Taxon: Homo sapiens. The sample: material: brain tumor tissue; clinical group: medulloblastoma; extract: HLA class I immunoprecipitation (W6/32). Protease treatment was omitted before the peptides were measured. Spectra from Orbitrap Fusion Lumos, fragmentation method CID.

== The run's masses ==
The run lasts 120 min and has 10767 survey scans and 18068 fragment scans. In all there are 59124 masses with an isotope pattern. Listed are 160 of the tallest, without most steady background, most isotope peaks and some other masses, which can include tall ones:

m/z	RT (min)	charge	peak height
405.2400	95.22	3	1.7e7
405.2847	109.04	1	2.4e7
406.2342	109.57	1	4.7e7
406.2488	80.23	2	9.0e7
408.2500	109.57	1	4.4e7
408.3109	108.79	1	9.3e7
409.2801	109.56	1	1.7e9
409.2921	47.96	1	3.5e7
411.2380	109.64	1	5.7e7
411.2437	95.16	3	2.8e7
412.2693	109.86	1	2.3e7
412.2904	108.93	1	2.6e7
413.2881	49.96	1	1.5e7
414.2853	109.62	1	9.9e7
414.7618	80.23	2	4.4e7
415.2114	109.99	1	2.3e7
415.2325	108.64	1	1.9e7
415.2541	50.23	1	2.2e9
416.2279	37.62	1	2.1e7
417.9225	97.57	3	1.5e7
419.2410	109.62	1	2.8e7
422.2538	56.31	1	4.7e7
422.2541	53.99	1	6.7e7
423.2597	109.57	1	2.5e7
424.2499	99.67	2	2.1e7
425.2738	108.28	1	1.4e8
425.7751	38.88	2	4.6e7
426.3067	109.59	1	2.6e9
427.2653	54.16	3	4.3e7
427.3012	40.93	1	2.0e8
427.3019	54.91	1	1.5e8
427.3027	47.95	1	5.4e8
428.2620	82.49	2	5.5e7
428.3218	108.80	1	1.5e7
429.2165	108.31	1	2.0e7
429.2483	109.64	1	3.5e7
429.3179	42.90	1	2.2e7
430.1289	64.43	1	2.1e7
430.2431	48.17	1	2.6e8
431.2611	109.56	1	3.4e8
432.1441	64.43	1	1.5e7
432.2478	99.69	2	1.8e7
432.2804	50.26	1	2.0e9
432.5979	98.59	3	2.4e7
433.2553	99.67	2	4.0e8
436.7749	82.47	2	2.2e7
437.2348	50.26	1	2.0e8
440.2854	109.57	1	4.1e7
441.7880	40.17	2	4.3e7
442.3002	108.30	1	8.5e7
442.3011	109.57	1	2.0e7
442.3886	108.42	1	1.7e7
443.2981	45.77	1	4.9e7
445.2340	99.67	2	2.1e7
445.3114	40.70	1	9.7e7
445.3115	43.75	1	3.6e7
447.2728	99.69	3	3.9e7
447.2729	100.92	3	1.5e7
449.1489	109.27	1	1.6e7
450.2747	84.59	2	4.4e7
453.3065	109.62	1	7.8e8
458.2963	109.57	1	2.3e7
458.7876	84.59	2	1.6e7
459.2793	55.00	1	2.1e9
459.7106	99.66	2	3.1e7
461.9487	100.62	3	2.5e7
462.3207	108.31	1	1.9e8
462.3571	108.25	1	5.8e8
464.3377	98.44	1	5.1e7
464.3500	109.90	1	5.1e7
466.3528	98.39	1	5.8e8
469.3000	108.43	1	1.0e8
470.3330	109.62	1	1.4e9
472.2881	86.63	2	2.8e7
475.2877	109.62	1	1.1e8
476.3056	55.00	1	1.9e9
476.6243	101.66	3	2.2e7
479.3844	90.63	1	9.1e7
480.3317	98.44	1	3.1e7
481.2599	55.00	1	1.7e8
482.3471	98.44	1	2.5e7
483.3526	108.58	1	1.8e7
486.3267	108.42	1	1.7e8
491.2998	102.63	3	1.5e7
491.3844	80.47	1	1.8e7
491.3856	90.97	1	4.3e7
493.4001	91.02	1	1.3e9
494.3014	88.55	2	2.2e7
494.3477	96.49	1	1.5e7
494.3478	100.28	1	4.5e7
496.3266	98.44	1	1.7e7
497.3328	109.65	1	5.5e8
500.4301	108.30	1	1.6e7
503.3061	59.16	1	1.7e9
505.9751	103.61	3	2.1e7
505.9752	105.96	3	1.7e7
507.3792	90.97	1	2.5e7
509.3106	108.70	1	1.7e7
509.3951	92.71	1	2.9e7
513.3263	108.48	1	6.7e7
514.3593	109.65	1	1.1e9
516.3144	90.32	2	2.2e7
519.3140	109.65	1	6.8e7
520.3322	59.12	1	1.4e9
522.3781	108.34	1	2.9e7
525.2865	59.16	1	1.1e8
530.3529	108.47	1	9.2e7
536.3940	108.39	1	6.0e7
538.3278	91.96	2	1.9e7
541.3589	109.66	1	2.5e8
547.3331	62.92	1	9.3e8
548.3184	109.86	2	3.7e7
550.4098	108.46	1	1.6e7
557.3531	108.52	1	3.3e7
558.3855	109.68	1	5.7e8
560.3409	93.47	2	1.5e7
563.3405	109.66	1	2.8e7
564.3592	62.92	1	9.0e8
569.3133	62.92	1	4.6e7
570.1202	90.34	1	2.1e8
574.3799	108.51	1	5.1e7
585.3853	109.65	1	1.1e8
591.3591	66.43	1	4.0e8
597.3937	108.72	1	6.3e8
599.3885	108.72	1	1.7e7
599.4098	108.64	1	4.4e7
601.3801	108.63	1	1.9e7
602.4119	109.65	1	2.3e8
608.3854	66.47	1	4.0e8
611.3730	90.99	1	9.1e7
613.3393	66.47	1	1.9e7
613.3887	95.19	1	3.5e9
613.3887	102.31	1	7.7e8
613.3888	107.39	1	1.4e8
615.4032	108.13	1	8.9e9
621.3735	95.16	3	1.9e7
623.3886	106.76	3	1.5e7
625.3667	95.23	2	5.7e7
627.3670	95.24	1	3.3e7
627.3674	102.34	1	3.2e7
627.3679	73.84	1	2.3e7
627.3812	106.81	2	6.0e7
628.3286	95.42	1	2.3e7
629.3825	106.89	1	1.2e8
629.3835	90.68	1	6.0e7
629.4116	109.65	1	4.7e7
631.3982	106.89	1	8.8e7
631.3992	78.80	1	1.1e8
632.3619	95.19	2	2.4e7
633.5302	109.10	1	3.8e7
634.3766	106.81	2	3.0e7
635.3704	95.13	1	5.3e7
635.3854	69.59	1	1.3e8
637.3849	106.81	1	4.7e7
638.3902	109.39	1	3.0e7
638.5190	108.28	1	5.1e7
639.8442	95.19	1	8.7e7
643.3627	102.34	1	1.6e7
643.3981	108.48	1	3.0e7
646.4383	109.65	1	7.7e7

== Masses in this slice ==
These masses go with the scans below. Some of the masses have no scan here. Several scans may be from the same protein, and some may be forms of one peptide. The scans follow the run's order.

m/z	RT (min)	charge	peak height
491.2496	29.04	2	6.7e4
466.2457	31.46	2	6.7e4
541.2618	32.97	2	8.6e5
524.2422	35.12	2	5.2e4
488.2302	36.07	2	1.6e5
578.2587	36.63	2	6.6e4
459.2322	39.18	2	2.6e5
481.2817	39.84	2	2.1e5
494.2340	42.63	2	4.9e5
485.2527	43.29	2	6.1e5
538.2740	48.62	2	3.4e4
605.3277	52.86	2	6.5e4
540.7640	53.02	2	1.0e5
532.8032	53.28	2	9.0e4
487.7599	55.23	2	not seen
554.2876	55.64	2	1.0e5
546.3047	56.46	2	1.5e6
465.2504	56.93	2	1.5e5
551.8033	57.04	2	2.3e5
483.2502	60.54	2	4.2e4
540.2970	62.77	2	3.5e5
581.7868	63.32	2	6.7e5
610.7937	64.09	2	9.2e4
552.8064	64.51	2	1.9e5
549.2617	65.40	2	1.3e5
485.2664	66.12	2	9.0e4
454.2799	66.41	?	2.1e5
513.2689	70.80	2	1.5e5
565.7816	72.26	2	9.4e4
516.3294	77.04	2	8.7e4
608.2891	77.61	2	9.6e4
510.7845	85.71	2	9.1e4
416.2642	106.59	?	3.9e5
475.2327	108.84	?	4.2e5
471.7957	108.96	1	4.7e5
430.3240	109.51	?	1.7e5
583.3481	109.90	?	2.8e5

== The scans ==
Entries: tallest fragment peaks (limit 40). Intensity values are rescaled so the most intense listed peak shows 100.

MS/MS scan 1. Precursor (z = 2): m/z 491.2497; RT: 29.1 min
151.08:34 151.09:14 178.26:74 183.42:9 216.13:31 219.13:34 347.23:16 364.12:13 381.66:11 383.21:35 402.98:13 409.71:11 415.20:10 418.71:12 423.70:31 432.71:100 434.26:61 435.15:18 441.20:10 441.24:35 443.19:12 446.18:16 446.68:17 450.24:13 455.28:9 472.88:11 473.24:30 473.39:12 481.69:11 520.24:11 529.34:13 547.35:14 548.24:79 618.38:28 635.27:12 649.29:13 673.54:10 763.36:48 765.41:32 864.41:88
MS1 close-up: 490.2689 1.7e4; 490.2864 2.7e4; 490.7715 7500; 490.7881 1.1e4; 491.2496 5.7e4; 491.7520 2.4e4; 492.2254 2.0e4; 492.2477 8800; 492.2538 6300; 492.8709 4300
Annotated peaks: 216.13 internal-SK | 219.13 y2 | 347.23 y3 | 364.12 b3 | 383.21 y7^2+ | 423.70 b8-18^2+ | 432.71 b8^2+ | 434.26 y4 | 435.15 b4 | 520.24 a5 | 529.34 y5-18 | 547.35 y5 | 548.24 b5 | 618.38 y6 | 635.27 b6 | 763.36 b7 | 765.41 y7 | 864.41 b8
Putative peptide: SEM[Oxidation]AISKTV - 99%
From: Dual specificity protein phosphatase 6 (DUSP6, Q16828)

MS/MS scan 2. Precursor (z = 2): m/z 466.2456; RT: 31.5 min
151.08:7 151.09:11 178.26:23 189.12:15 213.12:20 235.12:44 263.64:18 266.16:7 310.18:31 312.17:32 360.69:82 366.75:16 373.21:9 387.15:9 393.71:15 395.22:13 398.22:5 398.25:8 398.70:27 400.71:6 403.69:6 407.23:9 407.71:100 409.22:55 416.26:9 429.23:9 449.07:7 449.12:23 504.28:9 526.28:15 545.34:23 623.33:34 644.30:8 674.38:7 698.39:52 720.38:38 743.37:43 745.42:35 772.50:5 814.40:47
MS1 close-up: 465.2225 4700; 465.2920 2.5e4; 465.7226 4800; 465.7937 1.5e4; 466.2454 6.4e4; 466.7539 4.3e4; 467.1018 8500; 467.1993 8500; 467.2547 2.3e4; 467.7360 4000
Annotated peaks: 189.12 y2 | 373.21 y7^2+ | 387.15 b4 | 398.70 b8-18^2+ | 407.71 b8^2+ | 545.34 y5 | 644.30 b6 | 674.38 y6 | 743.37 b7 | 745.42 y7 | 814.40 b8
Putative peptide: GEAETRVAV - 98%
From: Insulin receptor (INSR, P06213)

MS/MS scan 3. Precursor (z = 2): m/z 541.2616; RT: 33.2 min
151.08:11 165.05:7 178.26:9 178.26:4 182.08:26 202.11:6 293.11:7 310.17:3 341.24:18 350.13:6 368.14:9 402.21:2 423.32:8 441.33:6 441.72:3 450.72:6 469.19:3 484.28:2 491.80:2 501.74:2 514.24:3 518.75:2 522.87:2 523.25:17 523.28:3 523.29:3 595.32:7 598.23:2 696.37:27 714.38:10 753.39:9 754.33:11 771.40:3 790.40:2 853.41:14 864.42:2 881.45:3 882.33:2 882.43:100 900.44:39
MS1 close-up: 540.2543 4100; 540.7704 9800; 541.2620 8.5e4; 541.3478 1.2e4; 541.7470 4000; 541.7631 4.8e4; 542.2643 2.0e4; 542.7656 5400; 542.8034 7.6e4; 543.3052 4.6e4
Annotated peaks: 182.08 y1 | 293.11 y2-18 | 310.17 b3-18 | 350.13 y3-18 | 368.14 y3 | 441.72 b8-18^2+ | 450.72 b8^2+ | 469.19 y4 | 484.28 b4 | 595.32 b5-18 | 598.23 y5 | 696.37 b6-18 | 714.38 b6 | 753.39 b7-18 | 754.33 y6 | 771.40 b7 | 853.41 y7 | 882.43 b8-18 | 900.44 b8
Putative peptide: EVVRETGEY - 99%
From: E3 ubiquitin-protein ligase BRE1B (RNF40, O75150)

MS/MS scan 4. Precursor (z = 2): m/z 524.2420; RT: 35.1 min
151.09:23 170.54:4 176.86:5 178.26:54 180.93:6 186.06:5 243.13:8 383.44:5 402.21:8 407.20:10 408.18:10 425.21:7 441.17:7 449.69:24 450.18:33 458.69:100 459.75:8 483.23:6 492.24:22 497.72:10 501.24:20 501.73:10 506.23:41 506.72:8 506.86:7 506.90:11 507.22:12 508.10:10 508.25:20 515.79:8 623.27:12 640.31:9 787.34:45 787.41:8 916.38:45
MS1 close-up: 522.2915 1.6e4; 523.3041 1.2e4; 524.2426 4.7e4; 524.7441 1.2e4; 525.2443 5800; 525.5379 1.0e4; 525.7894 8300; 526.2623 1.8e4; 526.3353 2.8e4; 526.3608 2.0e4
Annotated peaks: 243.13 y2-18 | 407.20 b4-18 | 408.18 y3 | 425.21 b4 | 449.69 b8-18^2+ | 450.18 b8-17^2+ | 458.69 b8^2+ | 492.24 prec-64^2+ | 508.25 b5-18 | 623.27 y5 | 640.31 b6 | 787.34 b7 | 916.38 b8
Putative peptide: SHSITNM[Oxidation]EI - 99%
From: Erbin (ERBIN, Q96RT1)

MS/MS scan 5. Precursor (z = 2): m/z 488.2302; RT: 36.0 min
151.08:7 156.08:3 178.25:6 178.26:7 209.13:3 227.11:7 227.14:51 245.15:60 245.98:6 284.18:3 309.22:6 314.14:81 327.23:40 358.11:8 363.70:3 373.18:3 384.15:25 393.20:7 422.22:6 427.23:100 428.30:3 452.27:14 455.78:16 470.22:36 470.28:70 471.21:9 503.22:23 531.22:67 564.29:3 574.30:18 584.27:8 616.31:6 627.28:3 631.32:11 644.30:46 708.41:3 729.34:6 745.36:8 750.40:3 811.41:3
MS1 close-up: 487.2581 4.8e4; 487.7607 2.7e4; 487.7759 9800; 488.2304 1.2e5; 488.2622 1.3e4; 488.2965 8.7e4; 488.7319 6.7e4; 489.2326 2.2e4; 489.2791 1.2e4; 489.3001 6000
Annotated peaks: 156.08 y1 | 227.11 y2 | 314.14 y3 | 373.18 y7^2+ | 384.15 b4-18 | 427.23 y4 | 531.22 b5-18 | 574.30 y5 | 631.32 y6 | 644.30 b6-18 | 745.36 y7
Putative peptide: ETNGFISAH - 99%
From: Mesoderm induction early response protein 3 (MIER3, Q7Z3K6)

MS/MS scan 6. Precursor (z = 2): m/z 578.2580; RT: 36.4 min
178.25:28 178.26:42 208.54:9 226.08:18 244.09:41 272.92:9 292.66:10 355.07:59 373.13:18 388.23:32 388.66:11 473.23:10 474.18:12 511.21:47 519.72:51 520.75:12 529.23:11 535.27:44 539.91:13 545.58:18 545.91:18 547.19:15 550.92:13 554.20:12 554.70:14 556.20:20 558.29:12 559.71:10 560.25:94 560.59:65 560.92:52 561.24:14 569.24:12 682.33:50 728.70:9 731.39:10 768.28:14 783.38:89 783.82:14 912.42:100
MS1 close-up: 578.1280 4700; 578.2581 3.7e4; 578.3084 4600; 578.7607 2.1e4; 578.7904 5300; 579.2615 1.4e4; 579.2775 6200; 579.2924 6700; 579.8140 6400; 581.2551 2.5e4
Annotated peaks: 226.08 b2-18 | 244.09 b2 | 373.13 b3 | 388.23 y3 | 474.18 b4 | 511.21 b8-17^2+ | 519.72 b8^2+ | 535.27 y4 | 682.33 y5 | 768.28 b6 | 783.38 y6 | 912.42 y7
Putative peptide: NEETFM[Oxidation]NRV - 99%
From: Mortality factor 4-like protein 1 (MORF4L1, Q9UBU8)

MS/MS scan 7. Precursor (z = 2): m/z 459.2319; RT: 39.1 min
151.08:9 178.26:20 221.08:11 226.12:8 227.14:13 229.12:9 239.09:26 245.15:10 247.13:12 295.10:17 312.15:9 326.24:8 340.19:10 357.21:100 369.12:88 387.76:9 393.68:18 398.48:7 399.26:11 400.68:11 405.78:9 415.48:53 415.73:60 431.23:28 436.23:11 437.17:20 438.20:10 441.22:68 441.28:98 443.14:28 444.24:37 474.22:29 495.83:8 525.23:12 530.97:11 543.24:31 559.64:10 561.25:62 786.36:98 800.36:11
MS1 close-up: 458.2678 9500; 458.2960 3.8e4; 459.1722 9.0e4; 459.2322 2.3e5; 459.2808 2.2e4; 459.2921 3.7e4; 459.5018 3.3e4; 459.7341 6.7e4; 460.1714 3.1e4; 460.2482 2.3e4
Annotated peaks: 229.12 b2 | 340.19 y3-17 | 357.21 y3 | 444.24 y4 | 474.22 b5 | 543.24 b6-18 | 561.25 b6 | 786.36 b8
Putative peptide: VEGSTSPQI - 99%
From: Cold shock domain-containing protein E1 (CSDE1, O75534)

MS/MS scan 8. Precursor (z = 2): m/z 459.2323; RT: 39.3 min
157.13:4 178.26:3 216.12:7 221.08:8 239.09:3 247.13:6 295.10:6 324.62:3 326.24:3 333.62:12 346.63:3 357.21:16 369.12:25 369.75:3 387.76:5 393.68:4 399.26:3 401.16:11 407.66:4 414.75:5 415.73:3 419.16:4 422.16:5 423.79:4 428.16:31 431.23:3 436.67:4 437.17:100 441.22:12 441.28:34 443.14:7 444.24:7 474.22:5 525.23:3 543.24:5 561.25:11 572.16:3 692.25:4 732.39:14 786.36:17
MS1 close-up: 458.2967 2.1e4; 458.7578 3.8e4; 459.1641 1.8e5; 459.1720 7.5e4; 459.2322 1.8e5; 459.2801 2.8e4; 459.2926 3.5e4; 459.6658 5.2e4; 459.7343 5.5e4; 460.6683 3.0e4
Same precursor as scan 7 and at about the same time. The peaks in common include scan 7's b5, b6, b8, y3 and y4.
Annotated peaks: 357.21 y3 | 444.24 y4 | 474.22 b5 | 543.24 b6-18 | 561.25 b6 | 786.36 b8
Putative peptide: VEGSTSPQI - 90%
From: Cold shock domain-containing protein E1 (CSDE1, O75534)

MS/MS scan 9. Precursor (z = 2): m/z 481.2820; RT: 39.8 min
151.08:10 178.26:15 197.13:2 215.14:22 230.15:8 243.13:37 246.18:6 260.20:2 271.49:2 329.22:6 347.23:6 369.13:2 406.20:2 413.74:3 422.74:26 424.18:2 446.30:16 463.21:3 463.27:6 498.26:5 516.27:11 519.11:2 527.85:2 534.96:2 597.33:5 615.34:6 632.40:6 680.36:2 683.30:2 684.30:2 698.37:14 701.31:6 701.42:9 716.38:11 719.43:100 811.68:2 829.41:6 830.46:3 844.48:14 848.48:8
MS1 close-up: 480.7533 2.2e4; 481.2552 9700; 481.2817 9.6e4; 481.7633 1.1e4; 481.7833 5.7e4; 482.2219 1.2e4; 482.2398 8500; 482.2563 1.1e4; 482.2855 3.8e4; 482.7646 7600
Annotated peaks: 215.14 a2 | 230.15 internal-TK | 243.13 b2 | 246.18 y2 | 329.22 y3-18 | 347.23 y3 | 413.74 b8-18^2+ | 422.74 b8^2+ | 446.30 y4 | 498.26 b5-18 | 516.27 b5 | 597.33 b6-18 | 615.34 b6 | 632.40 y6 | 698.37 b7-18 | 701.42 y7-18 | 716.38 b7 | 719.43 y7 | 830.46 y8-18 | 844.48 b8 | 848.48 y8
Putative peptide: IESSVVTKV - 99%
From: P2X purinoceptor 3 (P2RX3, P56373)

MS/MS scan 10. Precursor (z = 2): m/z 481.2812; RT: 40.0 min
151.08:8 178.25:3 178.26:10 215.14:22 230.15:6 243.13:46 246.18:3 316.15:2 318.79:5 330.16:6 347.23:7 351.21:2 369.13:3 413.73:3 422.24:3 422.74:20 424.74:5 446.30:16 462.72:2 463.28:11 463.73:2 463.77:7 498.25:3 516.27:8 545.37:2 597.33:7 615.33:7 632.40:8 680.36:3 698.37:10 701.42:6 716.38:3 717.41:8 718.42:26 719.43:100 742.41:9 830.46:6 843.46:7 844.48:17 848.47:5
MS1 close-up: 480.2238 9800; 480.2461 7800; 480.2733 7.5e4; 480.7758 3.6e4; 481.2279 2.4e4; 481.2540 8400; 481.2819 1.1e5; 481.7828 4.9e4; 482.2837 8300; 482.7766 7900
The same precursor as scan 9 and at about the same time. Recurring here: scan 9's b8, b8^2+, y2, y3, y4, y6, y7 and y8.
Annotated peaks: 215.14 a2 | 230.15 internal-TK | 243.13 b2 | 246.18 y2 | 330.16 b3 | 347.23 y3 | 351.21 y7-18^2+ | 413.73 b8-18^2+ | 422.74 b8^2+ | 424.74 y8^2+ | 446.30 y4 | 498.25 b5-18 | 516.27 b5 | 545.37 y5 | 597.33 b6-18 | 615.33 b6 | 632.40 y6 | 698.37 b7-18 | 701.42 y7-18 | 716.38 b7 | 719.43 y7 | 830.46 y8-18 | 844.48 b8 | 848.47 y8
Putative peptide: IESSVVTKV - 99%
From: P2X purinoceptor 3 (P2RX3, P56373)

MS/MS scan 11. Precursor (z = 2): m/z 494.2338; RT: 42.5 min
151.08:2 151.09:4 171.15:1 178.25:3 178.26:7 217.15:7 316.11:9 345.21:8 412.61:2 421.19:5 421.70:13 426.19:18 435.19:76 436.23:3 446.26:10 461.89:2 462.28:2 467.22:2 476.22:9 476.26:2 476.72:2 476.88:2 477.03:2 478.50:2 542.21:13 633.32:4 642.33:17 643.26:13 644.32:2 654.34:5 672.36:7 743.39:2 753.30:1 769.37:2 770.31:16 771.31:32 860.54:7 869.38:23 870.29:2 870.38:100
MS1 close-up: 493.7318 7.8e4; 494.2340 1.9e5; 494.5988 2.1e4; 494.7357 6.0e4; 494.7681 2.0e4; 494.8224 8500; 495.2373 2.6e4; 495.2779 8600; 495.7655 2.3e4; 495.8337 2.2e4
Annotated peaks: 217.15 y2 | 316.11 b3 | 345.21 y3 | 446.26 y4 | 542.21 b5 | 643.26 b6 | 654.34 y6-18 | 672.36 y6 | 753.30 b7-18 | 769.37 y7-18 | 771.31 b7 | 870.38 b8
Putative peptide: AEDPETQVV - 99%
From: Talin-1 (TLN1, Q9Y490)

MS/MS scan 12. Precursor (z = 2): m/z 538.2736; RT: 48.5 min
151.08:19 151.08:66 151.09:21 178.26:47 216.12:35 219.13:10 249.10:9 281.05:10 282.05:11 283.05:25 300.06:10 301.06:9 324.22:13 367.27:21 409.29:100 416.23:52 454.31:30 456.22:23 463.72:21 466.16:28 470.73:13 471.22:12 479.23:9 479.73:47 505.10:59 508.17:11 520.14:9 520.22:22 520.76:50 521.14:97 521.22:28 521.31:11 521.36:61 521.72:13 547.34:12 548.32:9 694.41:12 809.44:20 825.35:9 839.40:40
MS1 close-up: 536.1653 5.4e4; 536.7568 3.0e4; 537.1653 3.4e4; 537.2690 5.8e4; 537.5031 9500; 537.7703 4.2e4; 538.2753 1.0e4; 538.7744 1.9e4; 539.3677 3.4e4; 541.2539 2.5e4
Annotated peaks: 219.13 y2 | 249.10 b2-18 | 463.72 b8-18^2+ | 547.34 y5 | 694.41 y6 | 809.44 y7 | 839.40 b7-18
Putative peptide: EHDFSKISI - 75%
From: Transforming acidic coiled-coil-containing protein 1 (TACC1, O75410), if the peptide is right

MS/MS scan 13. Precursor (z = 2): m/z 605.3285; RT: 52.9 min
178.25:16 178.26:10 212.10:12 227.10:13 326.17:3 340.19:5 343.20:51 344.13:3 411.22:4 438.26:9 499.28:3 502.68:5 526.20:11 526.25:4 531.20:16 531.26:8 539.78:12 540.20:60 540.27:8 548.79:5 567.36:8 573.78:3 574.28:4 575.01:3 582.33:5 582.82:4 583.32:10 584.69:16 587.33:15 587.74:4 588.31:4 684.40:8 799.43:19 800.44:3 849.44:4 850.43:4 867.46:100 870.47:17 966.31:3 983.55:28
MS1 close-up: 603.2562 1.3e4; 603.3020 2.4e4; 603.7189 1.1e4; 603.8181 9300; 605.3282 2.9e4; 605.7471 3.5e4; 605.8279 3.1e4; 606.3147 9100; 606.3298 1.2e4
Annotated peaks: 212.10 internal-PN | 227.10 b2 | 326.17 y3-17 | 340.19 b3 | 343.20 y3 | 411.22 b4 | 526.25 b5 | 531.26 b10-17^2+ | 539.78 b10^2+ | 684.40 y6 | 799.43 y7 | 849.44 b8-18 | 850.43 b8-17 | 867.46 b8 | 870.47 y8 | 983.55 y9
Putative peptide: PELADKNVPNL - 99%
From: Putative ribosomal protein eS10-like (RPS10P5, Q9NQ39) (or a close relative)

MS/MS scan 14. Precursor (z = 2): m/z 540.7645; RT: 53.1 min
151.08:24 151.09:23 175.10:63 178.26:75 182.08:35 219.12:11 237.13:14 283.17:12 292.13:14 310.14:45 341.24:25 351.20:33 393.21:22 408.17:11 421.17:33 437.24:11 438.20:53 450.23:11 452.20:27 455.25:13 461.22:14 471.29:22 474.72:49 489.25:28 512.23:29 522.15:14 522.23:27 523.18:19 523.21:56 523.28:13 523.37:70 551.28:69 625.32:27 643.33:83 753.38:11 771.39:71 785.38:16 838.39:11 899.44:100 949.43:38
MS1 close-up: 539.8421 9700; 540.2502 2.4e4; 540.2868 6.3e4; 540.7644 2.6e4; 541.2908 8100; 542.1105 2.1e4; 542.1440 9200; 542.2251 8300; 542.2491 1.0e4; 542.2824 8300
Annotated peaks: 182.08 y1 | 292.13 y2-18 | 310.14 y2 | 421.17 y3-17 | 438.20 y3 | 512.23 b5-18 | 551.28 y4 | 625.32 b6-18 | 643.33 b6 | 753.38 b7-18 | 771.39 b7 | 838.39 y7 | 899.44 b8
Putative peptide: EITGEIQQY - 99%
From: Son of sevenless homolog 2 (SOS2, Q07890) (or a close relative)

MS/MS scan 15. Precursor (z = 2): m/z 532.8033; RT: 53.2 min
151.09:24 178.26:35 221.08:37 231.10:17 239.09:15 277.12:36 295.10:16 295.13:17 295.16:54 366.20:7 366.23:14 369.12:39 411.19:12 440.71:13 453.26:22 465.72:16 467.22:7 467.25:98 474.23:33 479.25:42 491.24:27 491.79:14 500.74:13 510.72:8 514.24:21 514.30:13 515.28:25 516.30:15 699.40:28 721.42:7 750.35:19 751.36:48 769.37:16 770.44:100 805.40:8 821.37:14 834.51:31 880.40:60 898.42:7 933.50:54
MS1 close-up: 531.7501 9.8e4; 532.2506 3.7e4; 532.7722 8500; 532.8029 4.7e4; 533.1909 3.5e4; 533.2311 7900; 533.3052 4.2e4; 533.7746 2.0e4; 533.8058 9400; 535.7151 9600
Annotated peaks: 231.10 b2 | 295.16 y2 | 366.20 y3 | 467.25 b8^2+ | 699.40 b6 | 721.42 y6 | 770.44 b7 | 834.51 y7 | 933.50 b8
Putative peptide: TELKQVAYI - 99%
From: Adenylyl cyclase-associated protein 1 (CAP1, Q01518) (or a close relative)

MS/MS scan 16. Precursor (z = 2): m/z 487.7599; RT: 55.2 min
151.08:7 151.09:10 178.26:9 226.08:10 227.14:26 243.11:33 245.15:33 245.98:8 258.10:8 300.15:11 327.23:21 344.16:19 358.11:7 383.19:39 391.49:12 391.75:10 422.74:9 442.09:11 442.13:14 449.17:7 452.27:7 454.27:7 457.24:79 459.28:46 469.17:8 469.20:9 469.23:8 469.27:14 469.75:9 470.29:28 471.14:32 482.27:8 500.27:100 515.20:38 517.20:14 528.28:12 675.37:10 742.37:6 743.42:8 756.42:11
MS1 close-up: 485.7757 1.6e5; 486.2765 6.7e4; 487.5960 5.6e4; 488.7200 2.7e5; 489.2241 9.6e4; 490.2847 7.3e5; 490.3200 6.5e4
Annotated peaks: 300.15 b3 | 344.16 internal-NQT | 457.24 y4-18 | 482.27 b5-18 | 500.27 b5 | 675.37 y6 | 742.37 b7 | 756.42 y7-18
Putative peptide: AEVSINQTI - 90%
From: Nesprin-2 (SYNE2, Q8WXH0)

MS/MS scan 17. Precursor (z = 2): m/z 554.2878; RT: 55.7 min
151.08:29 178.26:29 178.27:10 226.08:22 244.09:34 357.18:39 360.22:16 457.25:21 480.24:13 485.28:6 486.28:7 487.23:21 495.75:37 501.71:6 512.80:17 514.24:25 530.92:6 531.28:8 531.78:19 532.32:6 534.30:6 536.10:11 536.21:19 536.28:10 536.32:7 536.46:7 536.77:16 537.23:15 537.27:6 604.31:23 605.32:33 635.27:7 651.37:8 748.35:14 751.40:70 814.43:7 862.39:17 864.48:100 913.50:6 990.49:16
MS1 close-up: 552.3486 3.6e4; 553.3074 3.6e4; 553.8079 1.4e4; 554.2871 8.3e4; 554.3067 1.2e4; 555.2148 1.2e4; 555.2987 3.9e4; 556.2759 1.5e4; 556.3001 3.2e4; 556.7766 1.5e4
Annotated peaks: 226.08 b2-18 | 244.09 b2 | 357.18 b3 | 360.22 y3 | 487.23 b8-17^2+ | 495.75 b8^2+ | 635.27 b5 | 748.35 b6 | 751.40 y6 | 862.39 b7 | 864.48 y7 | 990.49 b8
Putative peptide: NEIDYLNKV - 98%
From: P-selectin (SELP, P16109)

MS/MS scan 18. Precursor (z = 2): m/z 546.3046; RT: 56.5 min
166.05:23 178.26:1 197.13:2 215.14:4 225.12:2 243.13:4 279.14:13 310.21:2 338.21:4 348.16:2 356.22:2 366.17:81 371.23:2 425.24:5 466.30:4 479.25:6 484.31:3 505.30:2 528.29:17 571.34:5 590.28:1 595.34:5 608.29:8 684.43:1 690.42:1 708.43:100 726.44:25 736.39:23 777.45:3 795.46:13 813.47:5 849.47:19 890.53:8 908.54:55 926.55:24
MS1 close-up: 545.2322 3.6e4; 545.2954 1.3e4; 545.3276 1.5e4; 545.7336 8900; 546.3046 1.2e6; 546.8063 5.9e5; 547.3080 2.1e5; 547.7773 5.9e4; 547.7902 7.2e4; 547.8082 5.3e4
Annotated peaks: 166.05 y1 | 215.14 a2 | 225.12 b2-18 | 243.13 b2 | 279.14 y2 | 338.21 b3-18 | 348.16 y3-18 | 356.22 b3 | 366.17 y3 | 371.23 internal-IKE | 425.24 y7^2+ | 466.30 b4-18 | 479.25 y4 | 484.31 b4 | 590.28 y5-18 | 595.34 b5-18 | 608.29 y5 | 708.43 b6-18 | 726.44 b6 | 736.39 y6 | 795.46 b7-18 | 813.47 b7 | 849.47 y7 | 908.54 b8-18 | 926.55 b8
Putative peptide: EIIKEISIM[Oxidation] - 99%
From: Serine/threonine-protein kinase 3 (STK3, Q13188) (or a close relative)

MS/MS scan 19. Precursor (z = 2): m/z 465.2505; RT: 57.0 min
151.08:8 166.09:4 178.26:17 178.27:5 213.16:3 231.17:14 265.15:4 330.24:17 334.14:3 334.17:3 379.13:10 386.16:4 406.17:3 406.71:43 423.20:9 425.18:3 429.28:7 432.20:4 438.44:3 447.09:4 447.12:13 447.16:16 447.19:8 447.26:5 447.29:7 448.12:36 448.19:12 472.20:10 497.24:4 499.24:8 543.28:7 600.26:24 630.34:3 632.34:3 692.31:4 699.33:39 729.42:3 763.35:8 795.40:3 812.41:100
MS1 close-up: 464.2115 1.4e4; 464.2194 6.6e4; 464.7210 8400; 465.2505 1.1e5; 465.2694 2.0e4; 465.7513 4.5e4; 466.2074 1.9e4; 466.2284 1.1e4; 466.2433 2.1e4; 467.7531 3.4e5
Annotated peaks: 213.16 y2-18 | 231.17 y2 | 330.24 y3 | 472.20 b5 | 600.26 b6 | 630.34 y6 | 699.33 b7 | 729.42 y7 | 812.41 b8
Putative peptide: AEVGDQVLV - 95%
From: CAP-Gly domain-containing linker protein 3 (CLIP3, Q96DZ5)

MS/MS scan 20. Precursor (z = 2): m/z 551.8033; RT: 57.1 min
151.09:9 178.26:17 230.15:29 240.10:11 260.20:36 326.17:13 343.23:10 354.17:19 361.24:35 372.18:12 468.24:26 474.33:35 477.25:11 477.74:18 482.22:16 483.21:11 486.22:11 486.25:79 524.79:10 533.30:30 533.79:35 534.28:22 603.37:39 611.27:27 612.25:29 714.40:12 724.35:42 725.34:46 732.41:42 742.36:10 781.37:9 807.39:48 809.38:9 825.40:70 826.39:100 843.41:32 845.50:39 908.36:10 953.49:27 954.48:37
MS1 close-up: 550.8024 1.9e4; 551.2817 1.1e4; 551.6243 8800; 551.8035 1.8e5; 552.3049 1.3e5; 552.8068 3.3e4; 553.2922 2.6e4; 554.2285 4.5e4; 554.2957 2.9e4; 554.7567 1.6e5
Annotated peaks: 230.15 internal-TK | 240.10 b2-18 | 260.20 y2 | 343.23 y3-18 | 354.17 b3-17 | 361.24 y3 | 372.18 internal-EIE | 474.33 y4 | 477.25 b8-18^2+ | 477.74 b8-17^2+ | 482.22 b4-18 | 483.21 b4-17 | 486.25 b8^2+ | 603.37 y5 | 611.27 b5-18 | 612.25 b5-17 | 714.40 y6-18 | 724.35 b6-18 | 725.34 b6-17 | 732.41 y6 | 742.36 b6 | 825.40 b7-18 | 826.39 b7-17 | 843.41 b7 | 845.50 y7 | 953.49 b8-18 | 954.48 b8-17
Putative peptide: QEIEELTKI - 99%
From: Transforming acidic coiled-coil-containing protein 1 (TACC1, O75410)

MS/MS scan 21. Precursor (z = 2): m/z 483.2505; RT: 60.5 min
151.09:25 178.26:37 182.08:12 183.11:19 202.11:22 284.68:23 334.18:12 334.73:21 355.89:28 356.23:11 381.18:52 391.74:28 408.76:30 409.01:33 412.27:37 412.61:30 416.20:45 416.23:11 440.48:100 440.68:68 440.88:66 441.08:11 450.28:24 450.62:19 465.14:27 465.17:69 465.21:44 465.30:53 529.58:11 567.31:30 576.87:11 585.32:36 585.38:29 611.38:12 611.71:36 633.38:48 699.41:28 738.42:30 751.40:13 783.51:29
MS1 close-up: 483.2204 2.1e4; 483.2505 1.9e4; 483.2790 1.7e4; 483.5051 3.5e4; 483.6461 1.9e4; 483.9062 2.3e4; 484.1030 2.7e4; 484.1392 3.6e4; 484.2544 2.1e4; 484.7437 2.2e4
Annotated peaks: 182.08 y1 | 381.18 y3 | 567.31 b6-18 | 585.32 b6 | 751.40 y7
Putative peptide: DVVATVAQY - 90%
From: 1-phosphatidylinositol 4,5-bisphosphate phosphodiesterase delta-4 (PLCD4, Q9BRC7)

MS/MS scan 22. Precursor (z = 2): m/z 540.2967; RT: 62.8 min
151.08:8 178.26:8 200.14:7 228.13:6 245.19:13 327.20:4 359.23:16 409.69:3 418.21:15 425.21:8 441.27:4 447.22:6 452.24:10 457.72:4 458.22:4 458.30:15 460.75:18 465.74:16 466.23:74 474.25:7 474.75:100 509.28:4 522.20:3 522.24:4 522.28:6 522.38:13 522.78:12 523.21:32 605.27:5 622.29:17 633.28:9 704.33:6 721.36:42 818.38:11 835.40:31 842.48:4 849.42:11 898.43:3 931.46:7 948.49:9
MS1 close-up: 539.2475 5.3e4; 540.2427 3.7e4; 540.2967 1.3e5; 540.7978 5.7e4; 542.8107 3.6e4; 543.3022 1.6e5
Annotated peaks: 200.14 internal-NI-28 | 228.13 internal-NI | 245.19 y2 | 327.20 internal-NIV | 359.23 y3 | 409.69 b7-17^2+ | 418.21 b7^2+ | 441.27 y4-17 | 458.30 y4 | 465.74 b8-18^2+ | 466.23 b8-17^2+ | 474.75 b8^2+ | 605.27 b5-17 | 622.29 b5 | 704.33 b6-17 | 721.36 b6 | 818.38 b7-17 | 835.40 b7 | 931.46 b8-17 | 948.49 b8
Putative peptide: QHENIVNLL - 90%
From: Macrophage colony-stimulating factor 1 receptor (CSF1R, P07333)

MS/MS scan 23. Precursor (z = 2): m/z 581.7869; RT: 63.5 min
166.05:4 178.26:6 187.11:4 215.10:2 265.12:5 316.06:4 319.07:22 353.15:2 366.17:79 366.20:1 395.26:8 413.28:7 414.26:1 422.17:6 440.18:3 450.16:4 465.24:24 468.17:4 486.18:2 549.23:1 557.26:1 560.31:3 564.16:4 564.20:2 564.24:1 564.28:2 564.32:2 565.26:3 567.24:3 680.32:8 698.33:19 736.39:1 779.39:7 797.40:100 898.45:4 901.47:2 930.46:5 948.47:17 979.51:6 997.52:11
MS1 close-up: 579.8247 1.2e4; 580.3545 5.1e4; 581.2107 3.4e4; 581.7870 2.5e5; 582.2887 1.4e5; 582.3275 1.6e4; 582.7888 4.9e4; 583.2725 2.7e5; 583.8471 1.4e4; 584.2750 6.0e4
Annotated peaks: 166.05 y1 | 187.11 a2 | 215.10 b2 | 265.12 y2 | 366.17 y3 | 413.28 internal-LVTV | 465.24 y4 | 560.31 y5-18 | 567.24 b6-18 | 680.32 b7-18 | 698.33 b7 | 736.39 y7 | 779.39 b8-18 | 797.40 b8 | 898.45 b9 | 930.46 y9-18 | 948.47 y9 | 979.51 b10-18 | 997.52 b10
Putative peptide: DVPDGTLVTVM[Oxidation] - 99%
From: Runt-related transcription factor 1 (RUNX1, Q01196)

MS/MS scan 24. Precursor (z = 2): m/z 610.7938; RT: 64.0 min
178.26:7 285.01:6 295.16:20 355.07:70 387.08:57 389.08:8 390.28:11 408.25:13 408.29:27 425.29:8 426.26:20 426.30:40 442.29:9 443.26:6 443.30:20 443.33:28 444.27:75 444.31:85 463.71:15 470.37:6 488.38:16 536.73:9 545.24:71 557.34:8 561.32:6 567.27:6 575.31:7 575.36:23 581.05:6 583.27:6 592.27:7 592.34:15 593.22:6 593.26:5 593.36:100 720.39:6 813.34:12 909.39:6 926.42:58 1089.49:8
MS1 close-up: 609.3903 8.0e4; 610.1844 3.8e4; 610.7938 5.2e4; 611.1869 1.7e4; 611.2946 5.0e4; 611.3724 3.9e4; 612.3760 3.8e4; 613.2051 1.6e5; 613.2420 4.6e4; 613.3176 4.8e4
Annotated peaks: 295.16 y2 | 408.25 y3 | 720.39 y6 | 813.34 b7 | 909.39 b8-17 | 926.42 b8 | 1089.49 b9
Putative peptide: QEQDPTNLYI - 90%
From: RNA-binding motif, single-stranded-interacting protein 1 (RBMS1, P29558) (or a close relative)

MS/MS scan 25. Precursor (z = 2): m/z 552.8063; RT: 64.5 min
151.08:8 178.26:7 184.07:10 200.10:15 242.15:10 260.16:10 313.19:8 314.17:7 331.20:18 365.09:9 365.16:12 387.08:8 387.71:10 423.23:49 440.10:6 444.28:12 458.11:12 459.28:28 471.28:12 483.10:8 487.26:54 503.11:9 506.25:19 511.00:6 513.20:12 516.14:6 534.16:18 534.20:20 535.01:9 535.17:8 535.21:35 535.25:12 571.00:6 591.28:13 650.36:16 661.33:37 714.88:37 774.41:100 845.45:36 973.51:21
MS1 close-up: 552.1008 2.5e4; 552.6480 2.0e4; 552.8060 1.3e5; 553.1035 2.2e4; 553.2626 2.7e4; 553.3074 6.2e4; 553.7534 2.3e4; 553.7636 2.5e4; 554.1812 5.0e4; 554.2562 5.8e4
Annotated peaks: 200.10 internal-AQ | 242.15 y2-18 | 260.16 y2 | 313.19 y3-18 | 314.17 y3-17 | 331.20 y3 | 387.71 b6^2+ | 423.23 b7^2+ | 444.28 y4 | 487.26 b8^2+ | 661.33 b5 | 774.41 b6 | 845.45 b7 | 973.51 b8
Putative peptide: REFEVIAQI - 99%
From: Ral guanine nucleotide dissociation stimulator-like 1 (RGL1, Q9NZL6)

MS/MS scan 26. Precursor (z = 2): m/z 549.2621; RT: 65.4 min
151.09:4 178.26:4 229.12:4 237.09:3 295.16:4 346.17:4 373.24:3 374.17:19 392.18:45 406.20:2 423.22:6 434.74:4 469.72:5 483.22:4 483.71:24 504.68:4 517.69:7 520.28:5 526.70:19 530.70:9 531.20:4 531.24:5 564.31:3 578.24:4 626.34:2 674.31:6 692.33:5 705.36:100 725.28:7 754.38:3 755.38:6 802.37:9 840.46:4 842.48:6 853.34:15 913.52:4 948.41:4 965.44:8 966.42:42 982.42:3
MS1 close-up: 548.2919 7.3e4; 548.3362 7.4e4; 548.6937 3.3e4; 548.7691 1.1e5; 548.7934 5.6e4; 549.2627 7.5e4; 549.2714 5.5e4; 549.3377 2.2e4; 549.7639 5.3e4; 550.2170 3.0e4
Annotated peaks: 373.24 y3 | 406.20 b3 | 520.28 y4 | 578.24 b5 | 674.31 y6-18 | 692.33 y6 | 725.28 b6 | 853.34 b7 | 948.41 b8-18 | 966.42 b8
Putative peptide: IEYGDM[Oxidation]QLI - 99%
From: 6-phosphogluconate dehydrogenase, decarboxylating (PGD, P52209)

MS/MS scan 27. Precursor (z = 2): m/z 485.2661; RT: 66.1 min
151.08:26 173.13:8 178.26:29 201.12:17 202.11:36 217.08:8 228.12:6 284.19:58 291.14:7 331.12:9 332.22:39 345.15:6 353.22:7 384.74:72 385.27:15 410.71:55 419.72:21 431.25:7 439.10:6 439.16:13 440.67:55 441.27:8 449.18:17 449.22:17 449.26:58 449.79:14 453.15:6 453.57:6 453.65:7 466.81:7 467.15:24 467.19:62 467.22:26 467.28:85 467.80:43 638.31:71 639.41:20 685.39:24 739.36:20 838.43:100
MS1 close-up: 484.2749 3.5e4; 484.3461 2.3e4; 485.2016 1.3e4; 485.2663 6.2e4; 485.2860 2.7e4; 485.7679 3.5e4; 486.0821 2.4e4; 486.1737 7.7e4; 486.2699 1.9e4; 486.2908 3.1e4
Annotated peaks: 217.08 b2 | 331.12 b3 | 332.22 y3 | 638.31 b6 | 639.41 y6 | 739.36 b7 | 838.43 b8
Putative peptide: SENPPLTVI - 99%
From: Ras GTPase-activating-like protein IQGAP2 (IQGAP2, Q13576)

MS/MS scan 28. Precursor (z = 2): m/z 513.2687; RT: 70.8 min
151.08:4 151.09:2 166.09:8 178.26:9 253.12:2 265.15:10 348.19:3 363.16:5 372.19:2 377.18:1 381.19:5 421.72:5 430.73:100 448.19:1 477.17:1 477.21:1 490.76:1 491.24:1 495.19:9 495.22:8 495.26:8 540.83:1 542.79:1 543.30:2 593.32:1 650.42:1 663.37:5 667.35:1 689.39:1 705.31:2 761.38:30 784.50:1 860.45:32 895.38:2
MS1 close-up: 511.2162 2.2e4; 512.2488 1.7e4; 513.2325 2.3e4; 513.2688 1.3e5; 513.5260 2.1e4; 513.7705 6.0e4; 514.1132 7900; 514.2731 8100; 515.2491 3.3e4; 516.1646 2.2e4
Annotated peaks: 166.09 y1 | 265.15 y2 | 363.16 b3 | 663.37 y6 | 761.38 b7 | 860.45 b8
Putative peptide: QAYPTTVVF - 90%
From: DnaJ homolog subfamily C member 10 (DNAJC10, Q8IXB1)

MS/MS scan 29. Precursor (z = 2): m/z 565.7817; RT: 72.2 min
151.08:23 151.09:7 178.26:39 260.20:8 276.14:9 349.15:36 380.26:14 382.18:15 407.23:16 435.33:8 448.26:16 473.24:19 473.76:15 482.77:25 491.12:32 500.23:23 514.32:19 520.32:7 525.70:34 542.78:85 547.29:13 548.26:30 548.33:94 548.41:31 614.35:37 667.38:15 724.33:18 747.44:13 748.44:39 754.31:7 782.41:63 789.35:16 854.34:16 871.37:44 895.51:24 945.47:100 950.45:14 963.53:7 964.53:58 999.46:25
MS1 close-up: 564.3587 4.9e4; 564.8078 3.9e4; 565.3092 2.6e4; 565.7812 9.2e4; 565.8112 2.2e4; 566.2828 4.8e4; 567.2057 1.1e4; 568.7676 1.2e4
Annotated peaks: 260.20 y2 | 349.15 b3 | 407.23 y3 | 473.24 y7^2+ | 500.23 b8^2+ | 520.32 y4 | 667.38 y5 | 724.33 b6 | 782.41 y6 | 854.34 b7-17 | 871.37 b7 | 945.47 y7 | 999.46 b8
Putative peptide: NAYDFIM[Oxidation]KL - 99%
From: ATP-dependent translocase ABCB1 (ABCB1, P08183)

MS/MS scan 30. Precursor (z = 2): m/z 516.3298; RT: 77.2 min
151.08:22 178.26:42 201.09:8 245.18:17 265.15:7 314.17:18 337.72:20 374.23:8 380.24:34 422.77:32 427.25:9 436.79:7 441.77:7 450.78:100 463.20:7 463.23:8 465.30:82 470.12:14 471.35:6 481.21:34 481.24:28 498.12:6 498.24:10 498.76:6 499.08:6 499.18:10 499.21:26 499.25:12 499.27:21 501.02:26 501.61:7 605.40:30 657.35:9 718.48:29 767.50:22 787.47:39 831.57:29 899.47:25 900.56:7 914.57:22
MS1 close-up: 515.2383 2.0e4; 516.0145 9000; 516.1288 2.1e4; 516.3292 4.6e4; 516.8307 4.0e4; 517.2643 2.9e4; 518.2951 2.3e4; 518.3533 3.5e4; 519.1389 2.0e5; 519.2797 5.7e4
Annotated peaks: 201.09 b2 | 265.15 y2 | 314.17 b3 | 427.25 b4 | 605.40 y5 | 718.48 y6 | 767.50 b7 | 831.57 y7 | 914.57 b8
Putative peptide: AEIIVKIFV - 99%
From: Poly(U)-binding-splicing factor PUF60 (PUF60, Q9UHX1)

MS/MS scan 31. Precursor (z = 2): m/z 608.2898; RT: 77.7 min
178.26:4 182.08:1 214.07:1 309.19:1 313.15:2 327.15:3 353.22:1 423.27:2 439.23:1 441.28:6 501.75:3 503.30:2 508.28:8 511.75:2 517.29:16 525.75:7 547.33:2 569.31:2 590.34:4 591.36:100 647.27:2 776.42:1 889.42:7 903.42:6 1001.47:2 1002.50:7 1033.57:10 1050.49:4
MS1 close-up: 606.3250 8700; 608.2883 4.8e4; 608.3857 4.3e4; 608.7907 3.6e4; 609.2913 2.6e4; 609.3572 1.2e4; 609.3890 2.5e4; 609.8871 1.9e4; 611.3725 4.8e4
Annotated peaks: 313.15 y2 | 525.75 b9^2+ | 569.31 y4 | 647.27 b6 | 903.42 b8 | 1001.47 y8 | 1050.49 b9
Putative peptide: DVADM[Oxidation]VKQFF - 90%
From: StAR-related lipid transfer protein 13 (STARD13, Q9Y3M8)

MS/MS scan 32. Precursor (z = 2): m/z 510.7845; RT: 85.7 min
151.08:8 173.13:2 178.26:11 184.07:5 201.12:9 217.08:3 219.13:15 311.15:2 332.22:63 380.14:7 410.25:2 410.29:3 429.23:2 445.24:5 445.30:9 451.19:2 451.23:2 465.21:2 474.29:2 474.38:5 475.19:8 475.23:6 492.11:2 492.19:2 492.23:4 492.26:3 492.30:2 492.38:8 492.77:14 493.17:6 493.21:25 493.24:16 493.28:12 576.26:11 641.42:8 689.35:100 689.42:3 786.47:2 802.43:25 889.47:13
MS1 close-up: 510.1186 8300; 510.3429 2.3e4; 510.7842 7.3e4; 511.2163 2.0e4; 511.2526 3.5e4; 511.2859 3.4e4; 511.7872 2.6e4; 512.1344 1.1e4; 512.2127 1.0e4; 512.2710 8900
Annotated peaks: 201.12 y2-18 | 217.08 b2 | 219.13 y2 | 332.22 y3 | 380.14 b3 | 445.30 y4 | 576.26 b5 | 641.42 y6 | 689.35 b6 | 786.47 y7-18 | 802.43 b7 | 889.47 b8
Putative peptide: SEYPVILSI - 99%
From: 1-phosphatidylinositol 4,5-bisphosphate phosphodiesterase gamma-1 (PLCG1, P19174)

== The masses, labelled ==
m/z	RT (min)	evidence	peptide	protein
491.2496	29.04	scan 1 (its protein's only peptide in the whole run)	SEM[Oxidation]AISKTV	DUSP6 (rests on one peptide)
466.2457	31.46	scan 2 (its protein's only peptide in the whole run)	GEAETRVAV	INSR (rests on one peptide)
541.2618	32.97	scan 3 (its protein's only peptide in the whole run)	EVVRETGEY	RNF40 (rests on one peptide)
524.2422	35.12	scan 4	SHSITNM[Oxidation]EI	ERBIN
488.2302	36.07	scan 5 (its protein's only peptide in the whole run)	ETNGFISAH	MIER3 (rests on one peptide)
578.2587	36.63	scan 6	NEETFM[Oxidation]NRV	MORF4L1
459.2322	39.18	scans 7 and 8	VEGSTSPQI	CSDE1
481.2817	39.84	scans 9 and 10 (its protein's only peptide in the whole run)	IESSVVTKV	P2RX3 (rests on one peptide)
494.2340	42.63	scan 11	AEDPETQVV	TLN1
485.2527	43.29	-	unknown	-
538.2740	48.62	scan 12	EHDFSKISI (uncertain)	TACC1, if the peptide is right
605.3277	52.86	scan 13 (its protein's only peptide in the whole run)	PELADKNVPNL	RPS10P5 (or a close relative) (rests on one peptide)
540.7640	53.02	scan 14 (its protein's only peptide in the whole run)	EITGEIQQY	SOS2 (or a close relative) (rests on one peptide)
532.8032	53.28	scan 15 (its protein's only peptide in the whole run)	TELKQVAYI	CAP1 (or a close relative) (rests on one peptide)
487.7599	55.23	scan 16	AEVSINQTI	SYNE2
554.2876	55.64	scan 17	NEIDYLNKV	SELP
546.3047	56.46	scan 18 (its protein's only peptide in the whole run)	EIIKEISIM[Oxidation]	STK3 (or a close relative) (rests on one peptide)
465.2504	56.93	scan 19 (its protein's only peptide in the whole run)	AEVGDQVLV	CLIP3 (rests on one peptide)
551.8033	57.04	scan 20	QEIEELTKI	TACC1
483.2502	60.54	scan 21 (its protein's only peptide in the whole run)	DVVATVAQY	PLCD4 (rests on one peptide)
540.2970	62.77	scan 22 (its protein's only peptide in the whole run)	QHENIVNLL	CSF1R (rests on one peptide)
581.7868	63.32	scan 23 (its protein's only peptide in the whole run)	DVPDGTLVTVM[Oxidation]	RUNX1 (rests on one peptide)
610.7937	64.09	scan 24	QEQDPTNLYI	RBMS1 (or a close relative)
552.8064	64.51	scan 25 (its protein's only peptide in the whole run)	REFEVIAQI	RGL1 (rests on one peptide)
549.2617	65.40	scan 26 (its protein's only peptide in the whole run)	IEYGDM[Oxidation]QLI	PGD (rests on one peptide)
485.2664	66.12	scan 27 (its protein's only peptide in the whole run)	SENPPLTVI	IQGAP2 (rests on one peptide)
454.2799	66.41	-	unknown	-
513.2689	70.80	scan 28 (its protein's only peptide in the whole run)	QAYPTTVVF	DNAJC10 (rests on one peptide)
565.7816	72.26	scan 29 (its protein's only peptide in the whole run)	NAYDFIM[Oxidation]KL	ABCB1 (rests on one peptide)
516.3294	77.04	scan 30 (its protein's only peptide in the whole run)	AEIIVKIFV	PUF60 (rests on one peptide)
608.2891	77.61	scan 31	DVADM[Oxidation]VKQFF	STARD13
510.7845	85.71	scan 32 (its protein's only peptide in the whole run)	SEYPVILSI	PLCG1 (rests on one peptide)
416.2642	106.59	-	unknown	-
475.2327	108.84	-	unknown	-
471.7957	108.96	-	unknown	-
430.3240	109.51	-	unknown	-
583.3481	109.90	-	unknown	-